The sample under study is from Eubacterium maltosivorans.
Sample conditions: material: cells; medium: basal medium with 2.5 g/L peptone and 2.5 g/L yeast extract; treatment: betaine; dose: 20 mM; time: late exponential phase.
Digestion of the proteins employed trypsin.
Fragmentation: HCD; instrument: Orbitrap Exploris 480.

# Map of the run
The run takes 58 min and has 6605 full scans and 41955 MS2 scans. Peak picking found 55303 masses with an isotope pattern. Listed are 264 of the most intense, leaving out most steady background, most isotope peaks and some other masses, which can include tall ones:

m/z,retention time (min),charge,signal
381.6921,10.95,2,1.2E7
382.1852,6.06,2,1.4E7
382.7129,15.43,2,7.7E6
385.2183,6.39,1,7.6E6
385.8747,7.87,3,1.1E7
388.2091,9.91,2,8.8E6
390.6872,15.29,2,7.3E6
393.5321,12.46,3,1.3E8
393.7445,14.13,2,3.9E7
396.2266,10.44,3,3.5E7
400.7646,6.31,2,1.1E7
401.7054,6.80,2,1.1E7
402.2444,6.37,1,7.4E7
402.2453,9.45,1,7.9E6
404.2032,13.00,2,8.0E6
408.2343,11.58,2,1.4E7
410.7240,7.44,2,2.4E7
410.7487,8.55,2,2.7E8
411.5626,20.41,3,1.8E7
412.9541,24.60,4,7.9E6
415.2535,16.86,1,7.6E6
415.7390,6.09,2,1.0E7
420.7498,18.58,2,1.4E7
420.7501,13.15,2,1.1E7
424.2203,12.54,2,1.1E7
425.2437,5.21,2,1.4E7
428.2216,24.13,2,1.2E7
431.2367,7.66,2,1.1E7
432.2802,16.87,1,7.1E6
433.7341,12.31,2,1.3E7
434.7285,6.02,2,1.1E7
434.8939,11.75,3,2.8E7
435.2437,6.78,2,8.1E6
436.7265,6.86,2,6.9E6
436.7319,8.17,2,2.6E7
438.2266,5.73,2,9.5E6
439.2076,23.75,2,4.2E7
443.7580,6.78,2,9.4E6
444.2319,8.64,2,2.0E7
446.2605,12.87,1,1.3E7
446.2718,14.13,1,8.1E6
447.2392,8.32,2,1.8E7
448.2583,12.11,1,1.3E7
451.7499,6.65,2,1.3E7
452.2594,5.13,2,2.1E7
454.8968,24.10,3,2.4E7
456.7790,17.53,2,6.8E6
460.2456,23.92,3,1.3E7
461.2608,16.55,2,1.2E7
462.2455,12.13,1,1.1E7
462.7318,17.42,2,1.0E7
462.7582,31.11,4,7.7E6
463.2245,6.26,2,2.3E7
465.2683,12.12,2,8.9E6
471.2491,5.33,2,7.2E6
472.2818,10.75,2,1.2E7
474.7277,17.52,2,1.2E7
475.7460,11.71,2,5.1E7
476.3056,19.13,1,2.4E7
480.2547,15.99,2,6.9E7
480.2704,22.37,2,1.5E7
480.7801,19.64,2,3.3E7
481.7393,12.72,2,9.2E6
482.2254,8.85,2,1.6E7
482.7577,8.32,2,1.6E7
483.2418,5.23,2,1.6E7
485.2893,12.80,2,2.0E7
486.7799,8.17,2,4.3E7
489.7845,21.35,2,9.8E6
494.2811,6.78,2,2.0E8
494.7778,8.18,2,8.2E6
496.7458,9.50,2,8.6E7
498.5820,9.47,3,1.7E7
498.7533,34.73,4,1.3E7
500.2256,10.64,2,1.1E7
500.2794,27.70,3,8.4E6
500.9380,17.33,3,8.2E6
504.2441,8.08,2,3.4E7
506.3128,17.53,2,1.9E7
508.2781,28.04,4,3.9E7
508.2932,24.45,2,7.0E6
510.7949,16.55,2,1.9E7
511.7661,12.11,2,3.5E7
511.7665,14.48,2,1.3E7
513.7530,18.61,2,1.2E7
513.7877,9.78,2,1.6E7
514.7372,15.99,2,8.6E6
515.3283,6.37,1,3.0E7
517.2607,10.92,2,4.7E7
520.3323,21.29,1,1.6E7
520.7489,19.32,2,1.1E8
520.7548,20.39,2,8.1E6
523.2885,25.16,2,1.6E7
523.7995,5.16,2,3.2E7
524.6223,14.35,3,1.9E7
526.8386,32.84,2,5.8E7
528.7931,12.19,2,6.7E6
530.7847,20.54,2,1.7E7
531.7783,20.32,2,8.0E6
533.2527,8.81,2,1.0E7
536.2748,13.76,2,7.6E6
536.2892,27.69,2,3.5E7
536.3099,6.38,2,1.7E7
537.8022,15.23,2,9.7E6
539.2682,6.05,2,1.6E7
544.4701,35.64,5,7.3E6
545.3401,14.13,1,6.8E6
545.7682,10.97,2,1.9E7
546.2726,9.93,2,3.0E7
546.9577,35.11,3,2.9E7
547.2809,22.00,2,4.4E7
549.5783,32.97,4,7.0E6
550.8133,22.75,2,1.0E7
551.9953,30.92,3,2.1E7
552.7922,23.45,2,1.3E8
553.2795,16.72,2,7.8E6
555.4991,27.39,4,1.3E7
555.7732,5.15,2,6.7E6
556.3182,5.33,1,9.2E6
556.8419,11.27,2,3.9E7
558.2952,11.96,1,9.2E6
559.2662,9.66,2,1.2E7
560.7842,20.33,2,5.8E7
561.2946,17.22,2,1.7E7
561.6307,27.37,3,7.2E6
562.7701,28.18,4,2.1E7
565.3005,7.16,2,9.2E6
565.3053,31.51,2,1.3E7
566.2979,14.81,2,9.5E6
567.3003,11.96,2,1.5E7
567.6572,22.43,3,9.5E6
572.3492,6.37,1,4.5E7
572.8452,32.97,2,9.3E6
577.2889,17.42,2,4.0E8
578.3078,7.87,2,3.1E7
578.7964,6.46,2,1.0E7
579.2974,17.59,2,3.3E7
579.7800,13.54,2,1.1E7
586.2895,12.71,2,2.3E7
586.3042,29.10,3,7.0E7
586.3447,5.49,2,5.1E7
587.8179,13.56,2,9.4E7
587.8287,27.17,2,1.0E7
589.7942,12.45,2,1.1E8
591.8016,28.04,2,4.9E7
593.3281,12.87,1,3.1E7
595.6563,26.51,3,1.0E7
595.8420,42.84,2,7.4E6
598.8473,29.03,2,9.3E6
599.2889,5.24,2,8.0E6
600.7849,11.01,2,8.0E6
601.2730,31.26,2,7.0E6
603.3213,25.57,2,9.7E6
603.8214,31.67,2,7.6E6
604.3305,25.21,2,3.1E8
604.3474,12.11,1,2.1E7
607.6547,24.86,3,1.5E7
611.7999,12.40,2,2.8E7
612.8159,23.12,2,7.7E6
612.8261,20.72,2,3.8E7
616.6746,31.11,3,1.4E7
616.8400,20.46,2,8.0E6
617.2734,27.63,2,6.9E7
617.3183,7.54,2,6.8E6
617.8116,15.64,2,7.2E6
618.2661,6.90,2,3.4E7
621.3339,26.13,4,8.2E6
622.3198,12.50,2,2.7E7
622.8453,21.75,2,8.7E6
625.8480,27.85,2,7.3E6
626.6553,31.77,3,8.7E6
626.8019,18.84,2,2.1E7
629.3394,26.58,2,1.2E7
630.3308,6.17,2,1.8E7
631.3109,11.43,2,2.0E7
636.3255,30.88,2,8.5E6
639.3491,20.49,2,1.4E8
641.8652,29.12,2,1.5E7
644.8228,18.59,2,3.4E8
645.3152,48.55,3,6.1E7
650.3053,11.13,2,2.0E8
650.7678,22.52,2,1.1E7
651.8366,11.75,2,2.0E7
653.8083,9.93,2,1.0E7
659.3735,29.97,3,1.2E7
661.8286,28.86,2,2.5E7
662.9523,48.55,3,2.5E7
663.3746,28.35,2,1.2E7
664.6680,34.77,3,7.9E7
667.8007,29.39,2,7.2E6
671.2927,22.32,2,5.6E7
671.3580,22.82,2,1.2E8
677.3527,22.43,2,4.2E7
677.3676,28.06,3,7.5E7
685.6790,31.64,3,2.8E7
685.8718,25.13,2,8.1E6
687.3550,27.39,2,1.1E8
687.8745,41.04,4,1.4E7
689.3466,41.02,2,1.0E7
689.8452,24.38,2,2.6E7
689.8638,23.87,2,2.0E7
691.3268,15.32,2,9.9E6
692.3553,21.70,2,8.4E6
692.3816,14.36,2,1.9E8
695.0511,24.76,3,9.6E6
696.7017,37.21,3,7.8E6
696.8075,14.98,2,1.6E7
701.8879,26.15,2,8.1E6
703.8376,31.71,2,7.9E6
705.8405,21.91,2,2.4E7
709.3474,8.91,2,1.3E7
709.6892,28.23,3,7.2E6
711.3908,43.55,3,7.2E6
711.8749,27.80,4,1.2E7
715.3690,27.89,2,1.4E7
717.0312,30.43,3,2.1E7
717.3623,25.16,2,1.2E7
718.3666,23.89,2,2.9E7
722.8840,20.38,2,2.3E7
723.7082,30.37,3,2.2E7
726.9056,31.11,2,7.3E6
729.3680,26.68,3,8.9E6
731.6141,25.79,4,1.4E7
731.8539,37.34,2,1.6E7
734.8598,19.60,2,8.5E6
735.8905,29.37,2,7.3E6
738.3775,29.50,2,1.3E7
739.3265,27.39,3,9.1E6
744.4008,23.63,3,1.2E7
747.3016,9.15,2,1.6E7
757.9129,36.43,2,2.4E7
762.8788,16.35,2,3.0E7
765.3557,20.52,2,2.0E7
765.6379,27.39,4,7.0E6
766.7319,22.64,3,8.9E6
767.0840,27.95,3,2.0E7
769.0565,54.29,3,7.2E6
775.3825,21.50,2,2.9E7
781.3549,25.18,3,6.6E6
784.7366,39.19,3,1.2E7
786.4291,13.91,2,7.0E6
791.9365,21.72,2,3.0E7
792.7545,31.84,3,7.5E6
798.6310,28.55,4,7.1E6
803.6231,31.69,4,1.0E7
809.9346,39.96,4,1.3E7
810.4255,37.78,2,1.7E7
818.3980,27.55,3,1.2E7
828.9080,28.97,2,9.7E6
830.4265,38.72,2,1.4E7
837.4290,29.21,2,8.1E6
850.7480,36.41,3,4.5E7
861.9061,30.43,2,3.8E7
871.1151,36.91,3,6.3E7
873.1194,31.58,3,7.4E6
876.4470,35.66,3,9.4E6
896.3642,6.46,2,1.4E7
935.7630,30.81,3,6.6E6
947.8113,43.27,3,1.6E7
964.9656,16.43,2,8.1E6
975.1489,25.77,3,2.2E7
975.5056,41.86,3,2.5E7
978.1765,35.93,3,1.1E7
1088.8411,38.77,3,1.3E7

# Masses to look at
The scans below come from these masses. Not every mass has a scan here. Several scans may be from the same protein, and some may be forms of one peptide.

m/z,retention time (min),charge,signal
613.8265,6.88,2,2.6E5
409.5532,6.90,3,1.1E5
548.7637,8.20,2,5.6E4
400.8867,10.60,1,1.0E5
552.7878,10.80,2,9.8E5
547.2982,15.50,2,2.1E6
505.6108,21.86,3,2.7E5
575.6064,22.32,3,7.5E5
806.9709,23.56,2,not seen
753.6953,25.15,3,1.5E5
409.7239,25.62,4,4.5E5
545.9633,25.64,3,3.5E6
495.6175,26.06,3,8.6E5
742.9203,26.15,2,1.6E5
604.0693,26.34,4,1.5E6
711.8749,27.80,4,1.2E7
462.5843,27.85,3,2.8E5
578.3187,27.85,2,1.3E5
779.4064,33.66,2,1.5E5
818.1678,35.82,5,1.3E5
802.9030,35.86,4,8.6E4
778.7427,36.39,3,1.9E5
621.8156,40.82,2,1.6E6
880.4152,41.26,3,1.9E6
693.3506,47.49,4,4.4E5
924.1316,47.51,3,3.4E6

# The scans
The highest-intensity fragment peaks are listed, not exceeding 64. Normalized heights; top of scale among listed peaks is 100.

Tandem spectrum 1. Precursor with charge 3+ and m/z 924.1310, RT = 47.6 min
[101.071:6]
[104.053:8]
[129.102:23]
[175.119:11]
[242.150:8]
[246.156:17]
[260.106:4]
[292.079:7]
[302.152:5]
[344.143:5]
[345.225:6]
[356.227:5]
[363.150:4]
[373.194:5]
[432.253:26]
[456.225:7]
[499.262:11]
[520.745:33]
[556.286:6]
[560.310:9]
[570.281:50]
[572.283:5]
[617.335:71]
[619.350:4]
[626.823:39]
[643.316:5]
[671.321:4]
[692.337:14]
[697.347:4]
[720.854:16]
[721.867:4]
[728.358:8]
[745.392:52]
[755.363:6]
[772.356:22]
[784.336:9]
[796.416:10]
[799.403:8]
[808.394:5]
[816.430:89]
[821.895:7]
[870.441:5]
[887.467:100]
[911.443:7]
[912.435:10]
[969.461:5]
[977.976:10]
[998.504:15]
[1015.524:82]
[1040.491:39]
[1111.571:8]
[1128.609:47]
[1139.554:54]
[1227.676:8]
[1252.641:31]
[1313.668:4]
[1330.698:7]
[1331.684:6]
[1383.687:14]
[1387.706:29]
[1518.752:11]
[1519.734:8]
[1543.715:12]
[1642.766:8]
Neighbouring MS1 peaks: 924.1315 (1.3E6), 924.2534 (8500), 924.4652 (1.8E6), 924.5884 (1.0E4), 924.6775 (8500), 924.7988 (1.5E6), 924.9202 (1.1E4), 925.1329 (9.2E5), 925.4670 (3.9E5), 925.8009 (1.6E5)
Top candidate: AGVKPEDVDEVLMGCVLQAAQGQSVAR
Confidence: almost certain, 99%
Fragment ions: 175.119 y1 +R, 246.156 y2 +A, 345.225 y3 +V, 432.253 y4 +S, 560.310 y5 +Q, 617.335 y6 +G, 745.392 y7 +Q, 816.430 y8 +A, 887.467 y9 +A, 1015.524 y10 +Q, 1128.609 y11 +L, 1227.676 y12 +V, 1330.698 y13 +C, 1387.706 y14 +G, 1518.752 y15 +M, 356.227 b4, 697.347 b7 +PED, 796.416 b8 +V, 911.443 b9 +D, 456.225 b9++, 1040.491 b10 +E, 520.745 b10++, 1139.554 b11 +V, 570.281 b11++, 1252.641 b12 +L, 626.823 b12++, 1383.687 b13 +M, 692.337 b13++, 720.854 b14++ +G, 1543.715 b15 +C, 772.356 b15++, 1642.766 b16 +V, 821.895 b16++, 977.976 b19++ +LQA, 728.358 y7-NH3, 799.403 y8-NH3, 870.441 y9-NH3, 998.504 y10-NH3, 499.262 y10-H2O++, 1111.571 y11-NH3, 556.286 y11-NH3++, 1313.668 y13-NH3, 969.461 b19-NH3++, 101.071 a2, 242.150 internal-LQ, 260.106 internal-GCV, 292.079 internal-MGC, 302.152 internal-LMG, 344.143 internal-EDV, 104.053 immonium M

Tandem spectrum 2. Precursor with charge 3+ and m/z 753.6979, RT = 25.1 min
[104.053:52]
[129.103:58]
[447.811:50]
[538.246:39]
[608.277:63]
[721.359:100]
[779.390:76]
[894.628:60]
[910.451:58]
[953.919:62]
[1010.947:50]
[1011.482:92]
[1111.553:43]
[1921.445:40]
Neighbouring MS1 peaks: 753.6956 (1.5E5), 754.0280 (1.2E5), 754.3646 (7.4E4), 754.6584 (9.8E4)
Top candidate: HNGEVAIAGDGQVTMGETTIMK
Confidence: about even, 60%
Fragment ions: 779.390 y7, 1011.482 y9 +TM, 608.277 b6, 721.359 b7 +I, 129.103 y1-H2O, 104.053 immonium M

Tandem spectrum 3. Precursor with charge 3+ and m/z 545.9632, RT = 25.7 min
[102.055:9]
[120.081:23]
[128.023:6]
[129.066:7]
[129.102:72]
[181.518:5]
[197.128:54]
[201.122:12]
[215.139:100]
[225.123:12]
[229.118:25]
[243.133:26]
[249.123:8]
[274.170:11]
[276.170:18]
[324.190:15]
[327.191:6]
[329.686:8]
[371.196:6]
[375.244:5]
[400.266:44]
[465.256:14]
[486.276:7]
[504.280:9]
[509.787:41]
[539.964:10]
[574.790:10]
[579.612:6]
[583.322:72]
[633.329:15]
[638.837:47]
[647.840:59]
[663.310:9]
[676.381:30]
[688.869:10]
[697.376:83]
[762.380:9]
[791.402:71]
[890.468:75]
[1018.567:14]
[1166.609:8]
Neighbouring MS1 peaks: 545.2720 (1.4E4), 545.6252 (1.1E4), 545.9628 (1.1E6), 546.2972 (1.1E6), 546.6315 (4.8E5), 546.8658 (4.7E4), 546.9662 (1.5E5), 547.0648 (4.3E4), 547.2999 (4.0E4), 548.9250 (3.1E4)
Top candidate: EIVEFKVDEFPRK
Confidence: almost certain, 99%
Fragment ions: 400.266 y3 +PRK, 274.170 y4++ +F, 676.381 y5 +E, 791.402 y6 +D, 890.468 y7 +V, 1018.567 y8 +K, 509.787 y8++, 583.322 y9++ +F, 647.840 y10++ +E, 697.376 y11++ +V, 465.256 y11+++, 243.133 b2 +EI, 129.102 y1-H2O, 329.686 y5-H2O++, 638.837 y10-H2O++, 688.869 y11-NH3++, 225.123 b2-H2O, 324.190 b3-H2O, 102.055 a1, 215.139 a2, 539.964 prec-H2O+++, 201.122 internal-VE-CO, 229.118 internal-VE, 276.170 internal-FK, 504.280 internal-VEFK, 120.081 immonium F

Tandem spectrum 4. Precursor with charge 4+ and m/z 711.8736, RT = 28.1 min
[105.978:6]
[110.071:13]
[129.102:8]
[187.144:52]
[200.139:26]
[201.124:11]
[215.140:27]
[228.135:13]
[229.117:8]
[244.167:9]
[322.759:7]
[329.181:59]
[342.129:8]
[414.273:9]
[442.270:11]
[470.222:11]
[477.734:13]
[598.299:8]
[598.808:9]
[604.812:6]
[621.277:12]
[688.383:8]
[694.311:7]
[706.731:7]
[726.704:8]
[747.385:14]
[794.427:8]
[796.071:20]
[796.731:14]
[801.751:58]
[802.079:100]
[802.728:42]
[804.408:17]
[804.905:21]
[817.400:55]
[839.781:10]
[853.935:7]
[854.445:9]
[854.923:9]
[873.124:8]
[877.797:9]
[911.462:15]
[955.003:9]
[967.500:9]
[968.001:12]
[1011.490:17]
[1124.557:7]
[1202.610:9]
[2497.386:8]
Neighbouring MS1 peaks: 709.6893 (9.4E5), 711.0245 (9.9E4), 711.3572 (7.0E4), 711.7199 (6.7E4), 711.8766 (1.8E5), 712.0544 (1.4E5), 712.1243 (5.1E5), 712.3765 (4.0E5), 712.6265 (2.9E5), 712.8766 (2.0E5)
Top candidate: TLNIPEDKLNVNGGAIALGHPVGASGC(pam)R
Confidence: less likely, 35%
Fragment ions: 621.277 y6, 817.400 y8 +PV, 477.734 y9++ +H, 1011.490 y10 +G, 1124.557 y11 +L, 598.299 y12++ +A, 747.385 y16++, 804.408 y17++ +N, 853.935 y18++ +V, 967.500 y20++ +LN, 801.751 y24+++, 215.140 b2 +TL, 329.181 b3 +N, 442.270 b4 +I, 187.144 a2, 414.273 a4, 200.139 internal-LN-CO, 228.135 internal-LN, 342.129 internal-PED, 470.222 internal-PEDK, 110.071 immonium H, 802.079 y24+++ isotope, 804.905 y17++ isotope, 968.001 y20++ isotope

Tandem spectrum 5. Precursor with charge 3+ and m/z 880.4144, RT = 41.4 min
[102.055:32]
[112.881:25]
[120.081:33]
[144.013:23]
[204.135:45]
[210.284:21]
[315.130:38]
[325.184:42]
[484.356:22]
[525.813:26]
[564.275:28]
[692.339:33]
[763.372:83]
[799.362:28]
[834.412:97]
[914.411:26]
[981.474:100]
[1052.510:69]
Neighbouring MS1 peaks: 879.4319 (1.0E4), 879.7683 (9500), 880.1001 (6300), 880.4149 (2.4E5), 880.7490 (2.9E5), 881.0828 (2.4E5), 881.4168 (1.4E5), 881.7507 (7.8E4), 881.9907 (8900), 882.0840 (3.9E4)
Top candidate: AGLTIDDMDLVEANEAFAAQSCAVGK
Confidence: highly likely, 90%
Fragment ions: 204.135 y2 +GK, 564.275 y6, 692.339 y7 +Q, 763.372 y8 +A, 834.412 y9 +A, 981.474 y10 +F, 1052.510 y11 +A, 325.184 b4-H2O, 799.362 b8-H2O, 315.130 internal-EAN, 102.055 immonium E, 120.081 immonium F

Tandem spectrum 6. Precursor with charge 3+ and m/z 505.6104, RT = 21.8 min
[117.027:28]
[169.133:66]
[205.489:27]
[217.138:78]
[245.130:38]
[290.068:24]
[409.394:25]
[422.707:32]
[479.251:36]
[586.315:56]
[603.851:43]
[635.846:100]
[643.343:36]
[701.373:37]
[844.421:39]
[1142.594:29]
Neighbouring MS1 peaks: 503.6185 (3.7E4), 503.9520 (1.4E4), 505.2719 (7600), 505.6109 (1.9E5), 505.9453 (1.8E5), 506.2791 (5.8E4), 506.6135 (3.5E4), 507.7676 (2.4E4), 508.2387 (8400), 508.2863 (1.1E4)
Top candidate: IMVTLLHEM(ox)QKR
Confidence: highly likely, 90%
Fragment ions: 844.421 y6, 422.707 y6++, 479.251 y7++ +L, 586.315 y9++ +TL, 635.846 y10++ +V, 701.373 y11++ +M, 245.130 b2 +IM, 603.851 y10-CH4SO++, 217.138 a2

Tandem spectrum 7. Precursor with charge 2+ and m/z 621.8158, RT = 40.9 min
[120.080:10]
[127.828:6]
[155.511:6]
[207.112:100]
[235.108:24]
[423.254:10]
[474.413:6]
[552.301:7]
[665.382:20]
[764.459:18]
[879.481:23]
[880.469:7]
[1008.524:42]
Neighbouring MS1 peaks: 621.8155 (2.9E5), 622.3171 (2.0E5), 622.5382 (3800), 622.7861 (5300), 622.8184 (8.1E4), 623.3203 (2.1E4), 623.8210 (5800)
Top candidate: SFEDVLEYLK
Confidence: almost certain, 99%
Fragment ions: 423.254 y3 +YLK, 552.301 y4 +E, 665.382 y5 +L, 764.459 y6 +V, 879.481 y7 +D, 1008.524 y8 +E, 235.108 b2 +SF, 207.112 a2, 120.080 immonium F

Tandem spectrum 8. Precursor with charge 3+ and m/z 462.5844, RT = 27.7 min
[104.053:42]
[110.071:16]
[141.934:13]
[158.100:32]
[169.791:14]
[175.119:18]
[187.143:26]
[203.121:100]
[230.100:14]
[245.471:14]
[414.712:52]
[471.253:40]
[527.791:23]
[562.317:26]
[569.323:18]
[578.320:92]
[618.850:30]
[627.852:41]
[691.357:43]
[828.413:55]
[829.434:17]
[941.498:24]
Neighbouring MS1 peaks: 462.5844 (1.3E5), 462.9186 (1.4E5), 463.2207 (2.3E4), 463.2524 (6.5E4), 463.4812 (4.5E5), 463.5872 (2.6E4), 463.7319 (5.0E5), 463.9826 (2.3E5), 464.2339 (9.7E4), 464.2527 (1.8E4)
Top candidate: MVTLLHEMQKR
Confidence: almost certain, 99%
Fragment ions: 175.119 y1 +R, 562.317 y4 +MQK, 691.357 y5 +E, 828.413 y6 +H, 414.712 y6++, 941.498 y7 +L, 471.253 y7++, 527.791 y8++ +L, 578.320 y9++ +T, 627.852 y10++ +V, 618.850 y10-H2O++, 203.121 a2, 104.053 immonium M, 110.071 immonium H

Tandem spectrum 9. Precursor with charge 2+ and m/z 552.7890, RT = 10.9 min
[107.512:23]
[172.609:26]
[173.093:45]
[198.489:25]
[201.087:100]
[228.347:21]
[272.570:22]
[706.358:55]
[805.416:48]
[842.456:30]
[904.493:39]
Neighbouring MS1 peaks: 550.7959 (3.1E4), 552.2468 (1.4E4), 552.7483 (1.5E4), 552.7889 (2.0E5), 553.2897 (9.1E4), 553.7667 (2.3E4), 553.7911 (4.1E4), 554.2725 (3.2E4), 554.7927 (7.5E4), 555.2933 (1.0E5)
Top candidate: AEVVC(pam)TIGNK
Confidence: less likely, 35%
Fragment ions: 706.358 y6, 805.416 y7 +V, 904.493 y8 +V, 201.087 b2 +AE, 173.093 a2

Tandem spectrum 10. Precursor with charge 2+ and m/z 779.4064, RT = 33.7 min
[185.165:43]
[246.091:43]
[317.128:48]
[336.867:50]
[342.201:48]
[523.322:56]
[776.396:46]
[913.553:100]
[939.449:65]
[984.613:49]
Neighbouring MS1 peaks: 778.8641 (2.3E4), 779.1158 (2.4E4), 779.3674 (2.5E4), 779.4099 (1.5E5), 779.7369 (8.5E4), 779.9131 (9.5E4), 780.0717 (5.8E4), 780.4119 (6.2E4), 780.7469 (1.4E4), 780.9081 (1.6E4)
Top candidate: MNAEQAPGIALAIMK
Confidence: about even, 60%
Fragment ions: 913.553 y9, 246.091 b2 +MN, 317.128 b3 +A, 523.322 internal-PGIALA

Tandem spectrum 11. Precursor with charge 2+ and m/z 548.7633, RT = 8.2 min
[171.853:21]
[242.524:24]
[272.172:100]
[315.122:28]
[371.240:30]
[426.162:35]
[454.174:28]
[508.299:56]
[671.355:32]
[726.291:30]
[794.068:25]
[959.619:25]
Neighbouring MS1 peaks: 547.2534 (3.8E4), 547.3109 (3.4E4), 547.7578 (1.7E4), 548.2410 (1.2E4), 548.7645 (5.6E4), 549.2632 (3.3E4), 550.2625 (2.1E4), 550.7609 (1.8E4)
Top candidate: (pyro)-QADQYHVPR
Confidence: almost certain, 99%
Fragment ions: 272.172 y2 +PR, 371.240 y3 +V, 508.299 y4 +H, 671.355 y5 +Y, 426.162 b4, 726.291 b6 +YH

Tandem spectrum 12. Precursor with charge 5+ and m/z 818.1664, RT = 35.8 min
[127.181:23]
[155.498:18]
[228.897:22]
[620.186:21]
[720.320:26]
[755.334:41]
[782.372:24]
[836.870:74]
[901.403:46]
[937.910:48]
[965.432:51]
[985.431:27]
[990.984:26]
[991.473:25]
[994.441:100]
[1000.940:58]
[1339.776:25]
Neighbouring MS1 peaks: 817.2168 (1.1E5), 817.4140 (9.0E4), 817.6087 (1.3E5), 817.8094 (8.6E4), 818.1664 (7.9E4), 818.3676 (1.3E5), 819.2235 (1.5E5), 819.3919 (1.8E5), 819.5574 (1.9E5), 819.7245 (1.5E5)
Top candidate: DGLTDAFNHYHMGITAENVAEQYDVTREDQDDFAAK
Confidence: about even, 60%
Fragment ions: 755.334 y13++, 836.870 y14++ +Y, 965.432 y16++ +EQ, 1000.940 y17++ +A, 720.320 b7, 994.441 b18++, 985.431 b18-H2O++

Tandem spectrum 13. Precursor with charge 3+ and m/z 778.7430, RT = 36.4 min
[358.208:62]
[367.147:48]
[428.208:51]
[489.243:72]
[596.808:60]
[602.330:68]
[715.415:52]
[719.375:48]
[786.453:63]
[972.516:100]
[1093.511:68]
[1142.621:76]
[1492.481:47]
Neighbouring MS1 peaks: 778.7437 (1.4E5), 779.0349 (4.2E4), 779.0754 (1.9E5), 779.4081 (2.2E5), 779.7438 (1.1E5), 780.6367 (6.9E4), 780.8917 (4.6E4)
Top candidate: KFVQESPYNVGLDAAILMNPK
Confidence: highly likely, 90%
Fragment ions: 358.208 y3 +NPK, 489.243 y4 +M, 602.330 y5 +L, 715.415 y6 +I, 786.453 y7 +A, 972.516 y9 +DA, 1142.621 y11 +GL, 719.375 b6, 596.808 b10++

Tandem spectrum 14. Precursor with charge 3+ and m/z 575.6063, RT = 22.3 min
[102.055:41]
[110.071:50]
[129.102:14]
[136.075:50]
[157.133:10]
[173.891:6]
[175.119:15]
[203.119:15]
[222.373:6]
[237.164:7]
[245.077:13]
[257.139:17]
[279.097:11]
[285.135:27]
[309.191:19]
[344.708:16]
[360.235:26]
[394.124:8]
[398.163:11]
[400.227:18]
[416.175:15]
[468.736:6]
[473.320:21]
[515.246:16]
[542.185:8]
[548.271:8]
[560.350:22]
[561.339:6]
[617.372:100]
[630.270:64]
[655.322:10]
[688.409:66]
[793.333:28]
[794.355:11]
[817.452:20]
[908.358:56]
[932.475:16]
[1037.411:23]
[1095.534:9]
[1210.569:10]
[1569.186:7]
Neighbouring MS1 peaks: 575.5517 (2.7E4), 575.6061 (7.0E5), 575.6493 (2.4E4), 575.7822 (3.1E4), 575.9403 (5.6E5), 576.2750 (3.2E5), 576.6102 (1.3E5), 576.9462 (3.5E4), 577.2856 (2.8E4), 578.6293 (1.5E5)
Top candidate: HFMVDYDEAGSIGKR
Confidence: almost certain, 99%
Fragment ions: 175.119 y1 +R, 360.235 y3 +GK, 473.320 y4 +I, 237.164 y4++, 560.350 y5 +S, 617.372 y6 +G, 309.191 y6++, 688.409 y7 +A, 344.708 y7++, 817.452 y8 +E, 932.475 y9 +D, 1095.534 y10 +Y, 548.271 y10++, 1210.569 y11 +D, 655.322 y12++ +V, 285.135 b2 +HF, 416.175 b3 +M, 515.246 b4 +V, 630.270 b5 +D, 793.333 b6 +Y, 908.358 b7 +D, 1037.411 b8 +E, 400.227 y8-H2O++, 398.163 b3-H2O, 257.139 a2, 245.077 internal-DE, 279.097 internal-DY, 394.124 internal-DYD, 102.055 immonium E, 110.071 immonium H, 136.075 immonium Y

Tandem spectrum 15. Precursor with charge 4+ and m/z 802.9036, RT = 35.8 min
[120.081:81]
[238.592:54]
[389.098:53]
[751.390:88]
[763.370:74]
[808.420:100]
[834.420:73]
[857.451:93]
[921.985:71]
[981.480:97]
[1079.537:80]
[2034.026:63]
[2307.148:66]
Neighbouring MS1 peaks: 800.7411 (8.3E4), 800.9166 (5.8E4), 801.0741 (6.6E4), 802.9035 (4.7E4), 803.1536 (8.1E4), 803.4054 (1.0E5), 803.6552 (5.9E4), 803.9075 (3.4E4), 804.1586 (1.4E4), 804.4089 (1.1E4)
Compared with scan 5, this peptide measures about 569.36 Da heavier. The peaks in common include that scan's y8, y9 and y10.
Top candidate: KALEKAGLTIDDMDLVEANEAFAAQSCAVGK
Confidence: about even, 60%
Fragment ions: 763.370 y8, 834.420 y9 +A, 981.480 y10 +F, 751.390 b14++, 857.451 b16++ +LV, 921.985 b17++ +E, 120.081 immonium F

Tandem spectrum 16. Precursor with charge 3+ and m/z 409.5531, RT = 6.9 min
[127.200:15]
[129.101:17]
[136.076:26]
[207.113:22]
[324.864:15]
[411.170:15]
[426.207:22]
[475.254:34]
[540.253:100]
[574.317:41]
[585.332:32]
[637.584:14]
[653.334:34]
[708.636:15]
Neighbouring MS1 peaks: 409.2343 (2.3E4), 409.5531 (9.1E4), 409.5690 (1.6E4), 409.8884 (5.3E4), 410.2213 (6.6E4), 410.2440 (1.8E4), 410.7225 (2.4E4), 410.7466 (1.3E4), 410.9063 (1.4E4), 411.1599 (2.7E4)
Top candidate: GRPDNIVEAQK
Confidence: highly likely, 90%
Fragment ions: 475.254 y4, 574.317 y5 +V, 426.207 b4, 540.253 b5 +N, 653.334 b6 +I, 129.101 y1-H2O

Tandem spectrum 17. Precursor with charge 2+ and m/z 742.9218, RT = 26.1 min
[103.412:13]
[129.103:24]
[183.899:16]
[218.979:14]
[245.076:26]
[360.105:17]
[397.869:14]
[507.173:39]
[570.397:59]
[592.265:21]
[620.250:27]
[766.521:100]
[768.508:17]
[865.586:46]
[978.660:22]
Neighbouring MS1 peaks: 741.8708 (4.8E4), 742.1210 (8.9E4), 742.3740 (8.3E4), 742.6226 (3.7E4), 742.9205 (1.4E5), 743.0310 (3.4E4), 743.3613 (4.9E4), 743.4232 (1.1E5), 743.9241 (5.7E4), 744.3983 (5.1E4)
Top candidate: FDDEIVPVPVKVK
Confidence: highly likely, 90%
Fragment ions: 570.397 y5, 766.521 y7 +PV, 865.586 y8 +V, 978.660 y9 +I, 507.173 b4, 620.250 b5 +I, 129.103 y1-H2O, 592.265 a5, 245.076 internal-DE, 360.105 internal-DDE

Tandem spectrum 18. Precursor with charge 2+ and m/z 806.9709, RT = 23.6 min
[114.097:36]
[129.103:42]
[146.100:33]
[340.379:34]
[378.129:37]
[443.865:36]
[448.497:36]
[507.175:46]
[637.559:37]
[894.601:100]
Top candidate: FDDEIVPVPVKVKK
Confidence: about even, 60%
Fragment ions: 894.601 y8, 378.129 b3 +FDD, 507.175 b4 +E, 129.103 y1-H2O

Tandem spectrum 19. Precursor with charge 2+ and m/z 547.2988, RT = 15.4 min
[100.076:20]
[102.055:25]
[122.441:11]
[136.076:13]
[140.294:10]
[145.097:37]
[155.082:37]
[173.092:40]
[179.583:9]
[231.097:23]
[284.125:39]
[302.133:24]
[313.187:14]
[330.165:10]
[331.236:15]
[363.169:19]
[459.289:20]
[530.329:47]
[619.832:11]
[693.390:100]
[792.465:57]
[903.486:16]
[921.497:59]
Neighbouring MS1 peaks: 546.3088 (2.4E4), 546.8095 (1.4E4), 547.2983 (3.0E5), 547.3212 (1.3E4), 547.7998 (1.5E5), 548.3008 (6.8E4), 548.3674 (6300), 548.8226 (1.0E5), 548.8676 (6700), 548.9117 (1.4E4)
Top candidate: ATEVYAQLAK
Confidence: almost certain, 99%
Fragment ions: 331.236 y3 +LAK, 459.289 y4 +Q, 530.329 y5 +A, 693.390 y6 +Y, 792.465 y7 +V, 921.497 y8 +E, 173.092 b2 +AT, 302.133 b3 +E, 903.486 y8-H2O, 155.082 b2-H2O, 284.125 b3-H2O, 145.097 a2, 231.097 internal-TE, 313.187 internal-AQL, 330.165 internal-TEV, 102.055 immonium E, 136.076 immonium Y

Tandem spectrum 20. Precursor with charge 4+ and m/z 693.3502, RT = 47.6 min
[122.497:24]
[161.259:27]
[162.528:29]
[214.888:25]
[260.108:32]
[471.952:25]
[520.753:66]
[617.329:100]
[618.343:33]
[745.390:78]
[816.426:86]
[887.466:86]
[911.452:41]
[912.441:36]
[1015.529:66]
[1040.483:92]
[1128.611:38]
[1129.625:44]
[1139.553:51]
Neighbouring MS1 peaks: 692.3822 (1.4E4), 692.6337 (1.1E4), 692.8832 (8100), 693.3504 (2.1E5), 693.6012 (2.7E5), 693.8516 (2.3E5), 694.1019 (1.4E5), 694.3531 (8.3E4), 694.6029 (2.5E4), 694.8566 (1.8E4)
The same neutral mass as scan 1, at another charge and at about the same time. The peaks in common include scan 1's b10++, b11, y6, y7, y8, y9, y10 and y11.
Top candidate: AGVKPEDVDEVLMGCVLQAAQGQSVAR
Confidence: highly likely, 90%
Fragment ions: 617.329 y6, 745.390 y7 +Q, 816.426 y8 +A, 887.466 y9 +A, 1015.529 y10 +Q, 1128.611 y11 +L, 911.452 b9, 1040.483 b10 +E, 520.753 b10++, 1139.553 b11 +V

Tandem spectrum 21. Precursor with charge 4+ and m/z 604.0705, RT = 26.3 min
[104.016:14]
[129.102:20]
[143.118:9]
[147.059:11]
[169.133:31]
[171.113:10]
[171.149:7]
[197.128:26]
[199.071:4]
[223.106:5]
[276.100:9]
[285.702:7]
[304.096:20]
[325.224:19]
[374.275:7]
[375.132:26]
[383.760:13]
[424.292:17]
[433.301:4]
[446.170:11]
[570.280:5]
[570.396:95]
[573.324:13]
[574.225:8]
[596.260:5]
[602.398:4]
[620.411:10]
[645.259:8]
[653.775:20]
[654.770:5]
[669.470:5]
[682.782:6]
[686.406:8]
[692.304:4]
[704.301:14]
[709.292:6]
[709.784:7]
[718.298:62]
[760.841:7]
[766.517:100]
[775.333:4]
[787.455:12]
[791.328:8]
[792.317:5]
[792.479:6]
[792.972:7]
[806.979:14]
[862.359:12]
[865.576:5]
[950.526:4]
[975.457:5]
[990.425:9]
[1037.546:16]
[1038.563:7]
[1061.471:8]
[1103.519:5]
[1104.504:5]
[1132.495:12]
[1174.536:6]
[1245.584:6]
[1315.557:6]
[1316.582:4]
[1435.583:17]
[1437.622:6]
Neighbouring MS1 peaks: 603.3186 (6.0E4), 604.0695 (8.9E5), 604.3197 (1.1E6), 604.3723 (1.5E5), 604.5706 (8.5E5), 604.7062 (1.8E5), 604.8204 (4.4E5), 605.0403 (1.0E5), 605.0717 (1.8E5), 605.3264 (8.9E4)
Against scan 17, this peptide measures about 928.42 Da heavier. Recurring here: that scan's y5, y7 and y8. Moved by the same mass: scan 17's b4 to 1435.583 (b13 here).
Top candidate: C(pam)EAAQAAGRFDDEIVPVPVKVK
Confidence: more likely than not, 75%
Fragment ions: 374.275 y3 +KVK, 570.396 y5 +PV, 285.702 y5++, 669.470 y6 +V, 766.517 y7 +P, 383.760 y7++, 865.576 y8 +V, 433.301 y8++, 304.096 b2 +C(pam)E, 375.132 b3 +A, 446.170 b4 +A, 574.225 b5 +Q, 645.259 b6 +A, 596.260 b11++, 653.775 b12++ +D, 1435.583 b13 +E, 718.298 b13++, 129.102 y1-H2O, 709.292 b13-H2O++, 709.784 b13-NH3++, 147.059 a1, 276.100 a2, 169.133 internal-VP-CO, 197.128 internal-VP, 325.224 internal-PVK, 424.292 internal-VPVK, 620.411 internal-PVPVKV

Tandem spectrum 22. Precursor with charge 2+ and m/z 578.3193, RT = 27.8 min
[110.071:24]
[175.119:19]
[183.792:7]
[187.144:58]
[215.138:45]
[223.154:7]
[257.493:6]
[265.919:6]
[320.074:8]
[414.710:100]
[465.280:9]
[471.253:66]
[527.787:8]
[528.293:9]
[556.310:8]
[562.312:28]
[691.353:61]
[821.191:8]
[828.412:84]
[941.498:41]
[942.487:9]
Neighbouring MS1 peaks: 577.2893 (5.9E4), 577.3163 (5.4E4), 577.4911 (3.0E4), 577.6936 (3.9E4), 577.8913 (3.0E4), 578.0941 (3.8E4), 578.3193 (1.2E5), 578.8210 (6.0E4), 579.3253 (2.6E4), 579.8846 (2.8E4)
Against scan 8, this peptide measures about 230.11 Da lighter. The two peak together, so the shorter may have broken off the longer in the ion source. Shared peaks include scan 8's y1, y4, y5, y6, y6++, y7 and y7++.
Top candidate: TLLHEMQKR
Confidence: almost certain, 99%
Fragment ions: 175.119 y1 +R, 562.312 y4 +MQK, 691.353 y5 +E, 828.412 y6 +H, 414.710 y6++, 941.498 y7 +L, 471.253 y7++, 215.138 b2 +TL, 465.280 b4 +LH, 187.144 a2, 110.071 immonium H

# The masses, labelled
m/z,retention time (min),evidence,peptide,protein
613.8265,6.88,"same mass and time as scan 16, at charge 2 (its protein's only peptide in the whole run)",GRPDNIVEAQK,cobJ (rests on one peptide)
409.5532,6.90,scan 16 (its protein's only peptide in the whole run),GRPDNIVEAQK,cobJ (rests on one peptide)
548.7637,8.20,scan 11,(pyro)-QADQYHVPR,fusA
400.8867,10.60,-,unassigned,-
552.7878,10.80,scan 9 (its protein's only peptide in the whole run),AEVVC(pam)TIGNK (only a guess),"RNA-binding protein (A0A4P9C657), if the peptide is right (rests on one peptide)"
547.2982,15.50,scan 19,ATEVYAQLAK,glyQS
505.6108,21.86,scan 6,IMVTLLHEM(ox)QKR,Acetyl-CoA acetyltransferase (A0A4V1GMA6)
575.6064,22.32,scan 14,HFMVDYDEAGSIGKR,glyQS
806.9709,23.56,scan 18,FDDEIVPVPVKVKK (uncertain),"Acetyl-CoA acetyltransferase (A0A4V1GMA6), if the peptide is right"
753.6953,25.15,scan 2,HNGEVAIAGDGQVTMGETTIMK (uncertain),"hslV, if the peptide is right"
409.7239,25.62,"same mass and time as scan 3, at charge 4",EIVEFKVDEFPRK,Acetyl-CoA acetyltransferase (A0A4V1GMA6)
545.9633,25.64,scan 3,EIVEFKVDEFPRK,Acetyl-CoA acetyltransferase (A0A4V1GMA6)
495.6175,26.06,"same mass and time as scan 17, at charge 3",FDDEIVPVPVKVK,Acetyl-CoA acetyltransferase (A0A4V1GMA6)
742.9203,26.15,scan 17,FDDEIVPVPVKVK,Acetyl-CoA acetyltransferase (A0A4V1GMA6)
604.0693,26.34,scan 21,C(pam)EAAQAAGRFDDEIVPVPVKVK (uncertain),"Acetyl-CoA acetyltransferase (A0A4V1GMA6), if the peptide is right"
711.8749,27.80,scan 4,TLNIPEDKLNVNGGAIALGHPVGASGC(pam)R (only a guess),"Acetyl-CoA acetyltransferase (A0A4V1GMA6), if the peptide is right"
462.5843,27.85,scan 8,MVTLLHEMQKR,Acetyl-CoA acetyltransferase (A0A4V1GMA6)
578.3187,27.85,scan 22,TLLHEMQKR,Acetyl-CoA acetyltransferase (A0A4V1GMA6)
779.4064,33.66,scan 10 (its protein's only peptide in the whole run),MNAEQAPGIALAIMK (uncertain),"ABC transporter substrate-binding protein (A0A4P9CAC2), if the peptide is right (rests on one peptide)"
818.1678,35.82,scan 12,DGLTDAFNHYHMGITAENVAEQYDVTREDQDDFAAK (uncertain),"Acetyl-CoA acetyltransferase (A0A4V1GMA6), if the peptide is right"
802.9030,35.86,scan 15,KALEKAGLTIDDMDLVEANEAFAAQSCAVGK (uncertain),"Acetyl-CoA acetyltransferase (A0A4V1GMA6), if the peptide is right"
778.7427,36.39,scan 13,KFVQESPYNVGLDAAILMNPK,glyQS
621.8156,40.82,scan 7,SFEDVLEYLK,"5,10-methylenetetrahydrofolate reductase (A0A4P9C970)"
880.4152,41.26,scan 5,AGLTIDDMDLVEANEAFAAQSCAVGK,Acetyl-CoA acetyltransferase (A0A4V1GMA6)
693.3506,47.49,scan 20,AGVKPEDVDEVLMGCVLQAAQGQSVAR,Acetyl-CoA acetyltransferase (A0A4V1GMA6)
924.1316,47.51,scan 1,AGVKPEDVDEVLMGCVLQAAQGQSVAR,Acetyl-CoA acetyltransferase (A0A4V1GMA6)

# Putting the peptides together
- Scans 1, 3, 5, 6, 8, 17, 20 and 22: 7 peptides of Acetyl-CoA acetyltransferase (CPZ25_015195, A0A4V1GMA6). These scans cover residues 42-68, 196-208, 210-222, 304-329 and 358-369 of its 393 residues. Scans 4, 12, 15, 18 and 21 may belong here too.
- Scans 13, 14 and 19: 3 peptides of Glycine--tRNA ligase (glyQS, A0A4P9CCK3). These scans cover residues 53-73 and 384-408 of its 461 residues.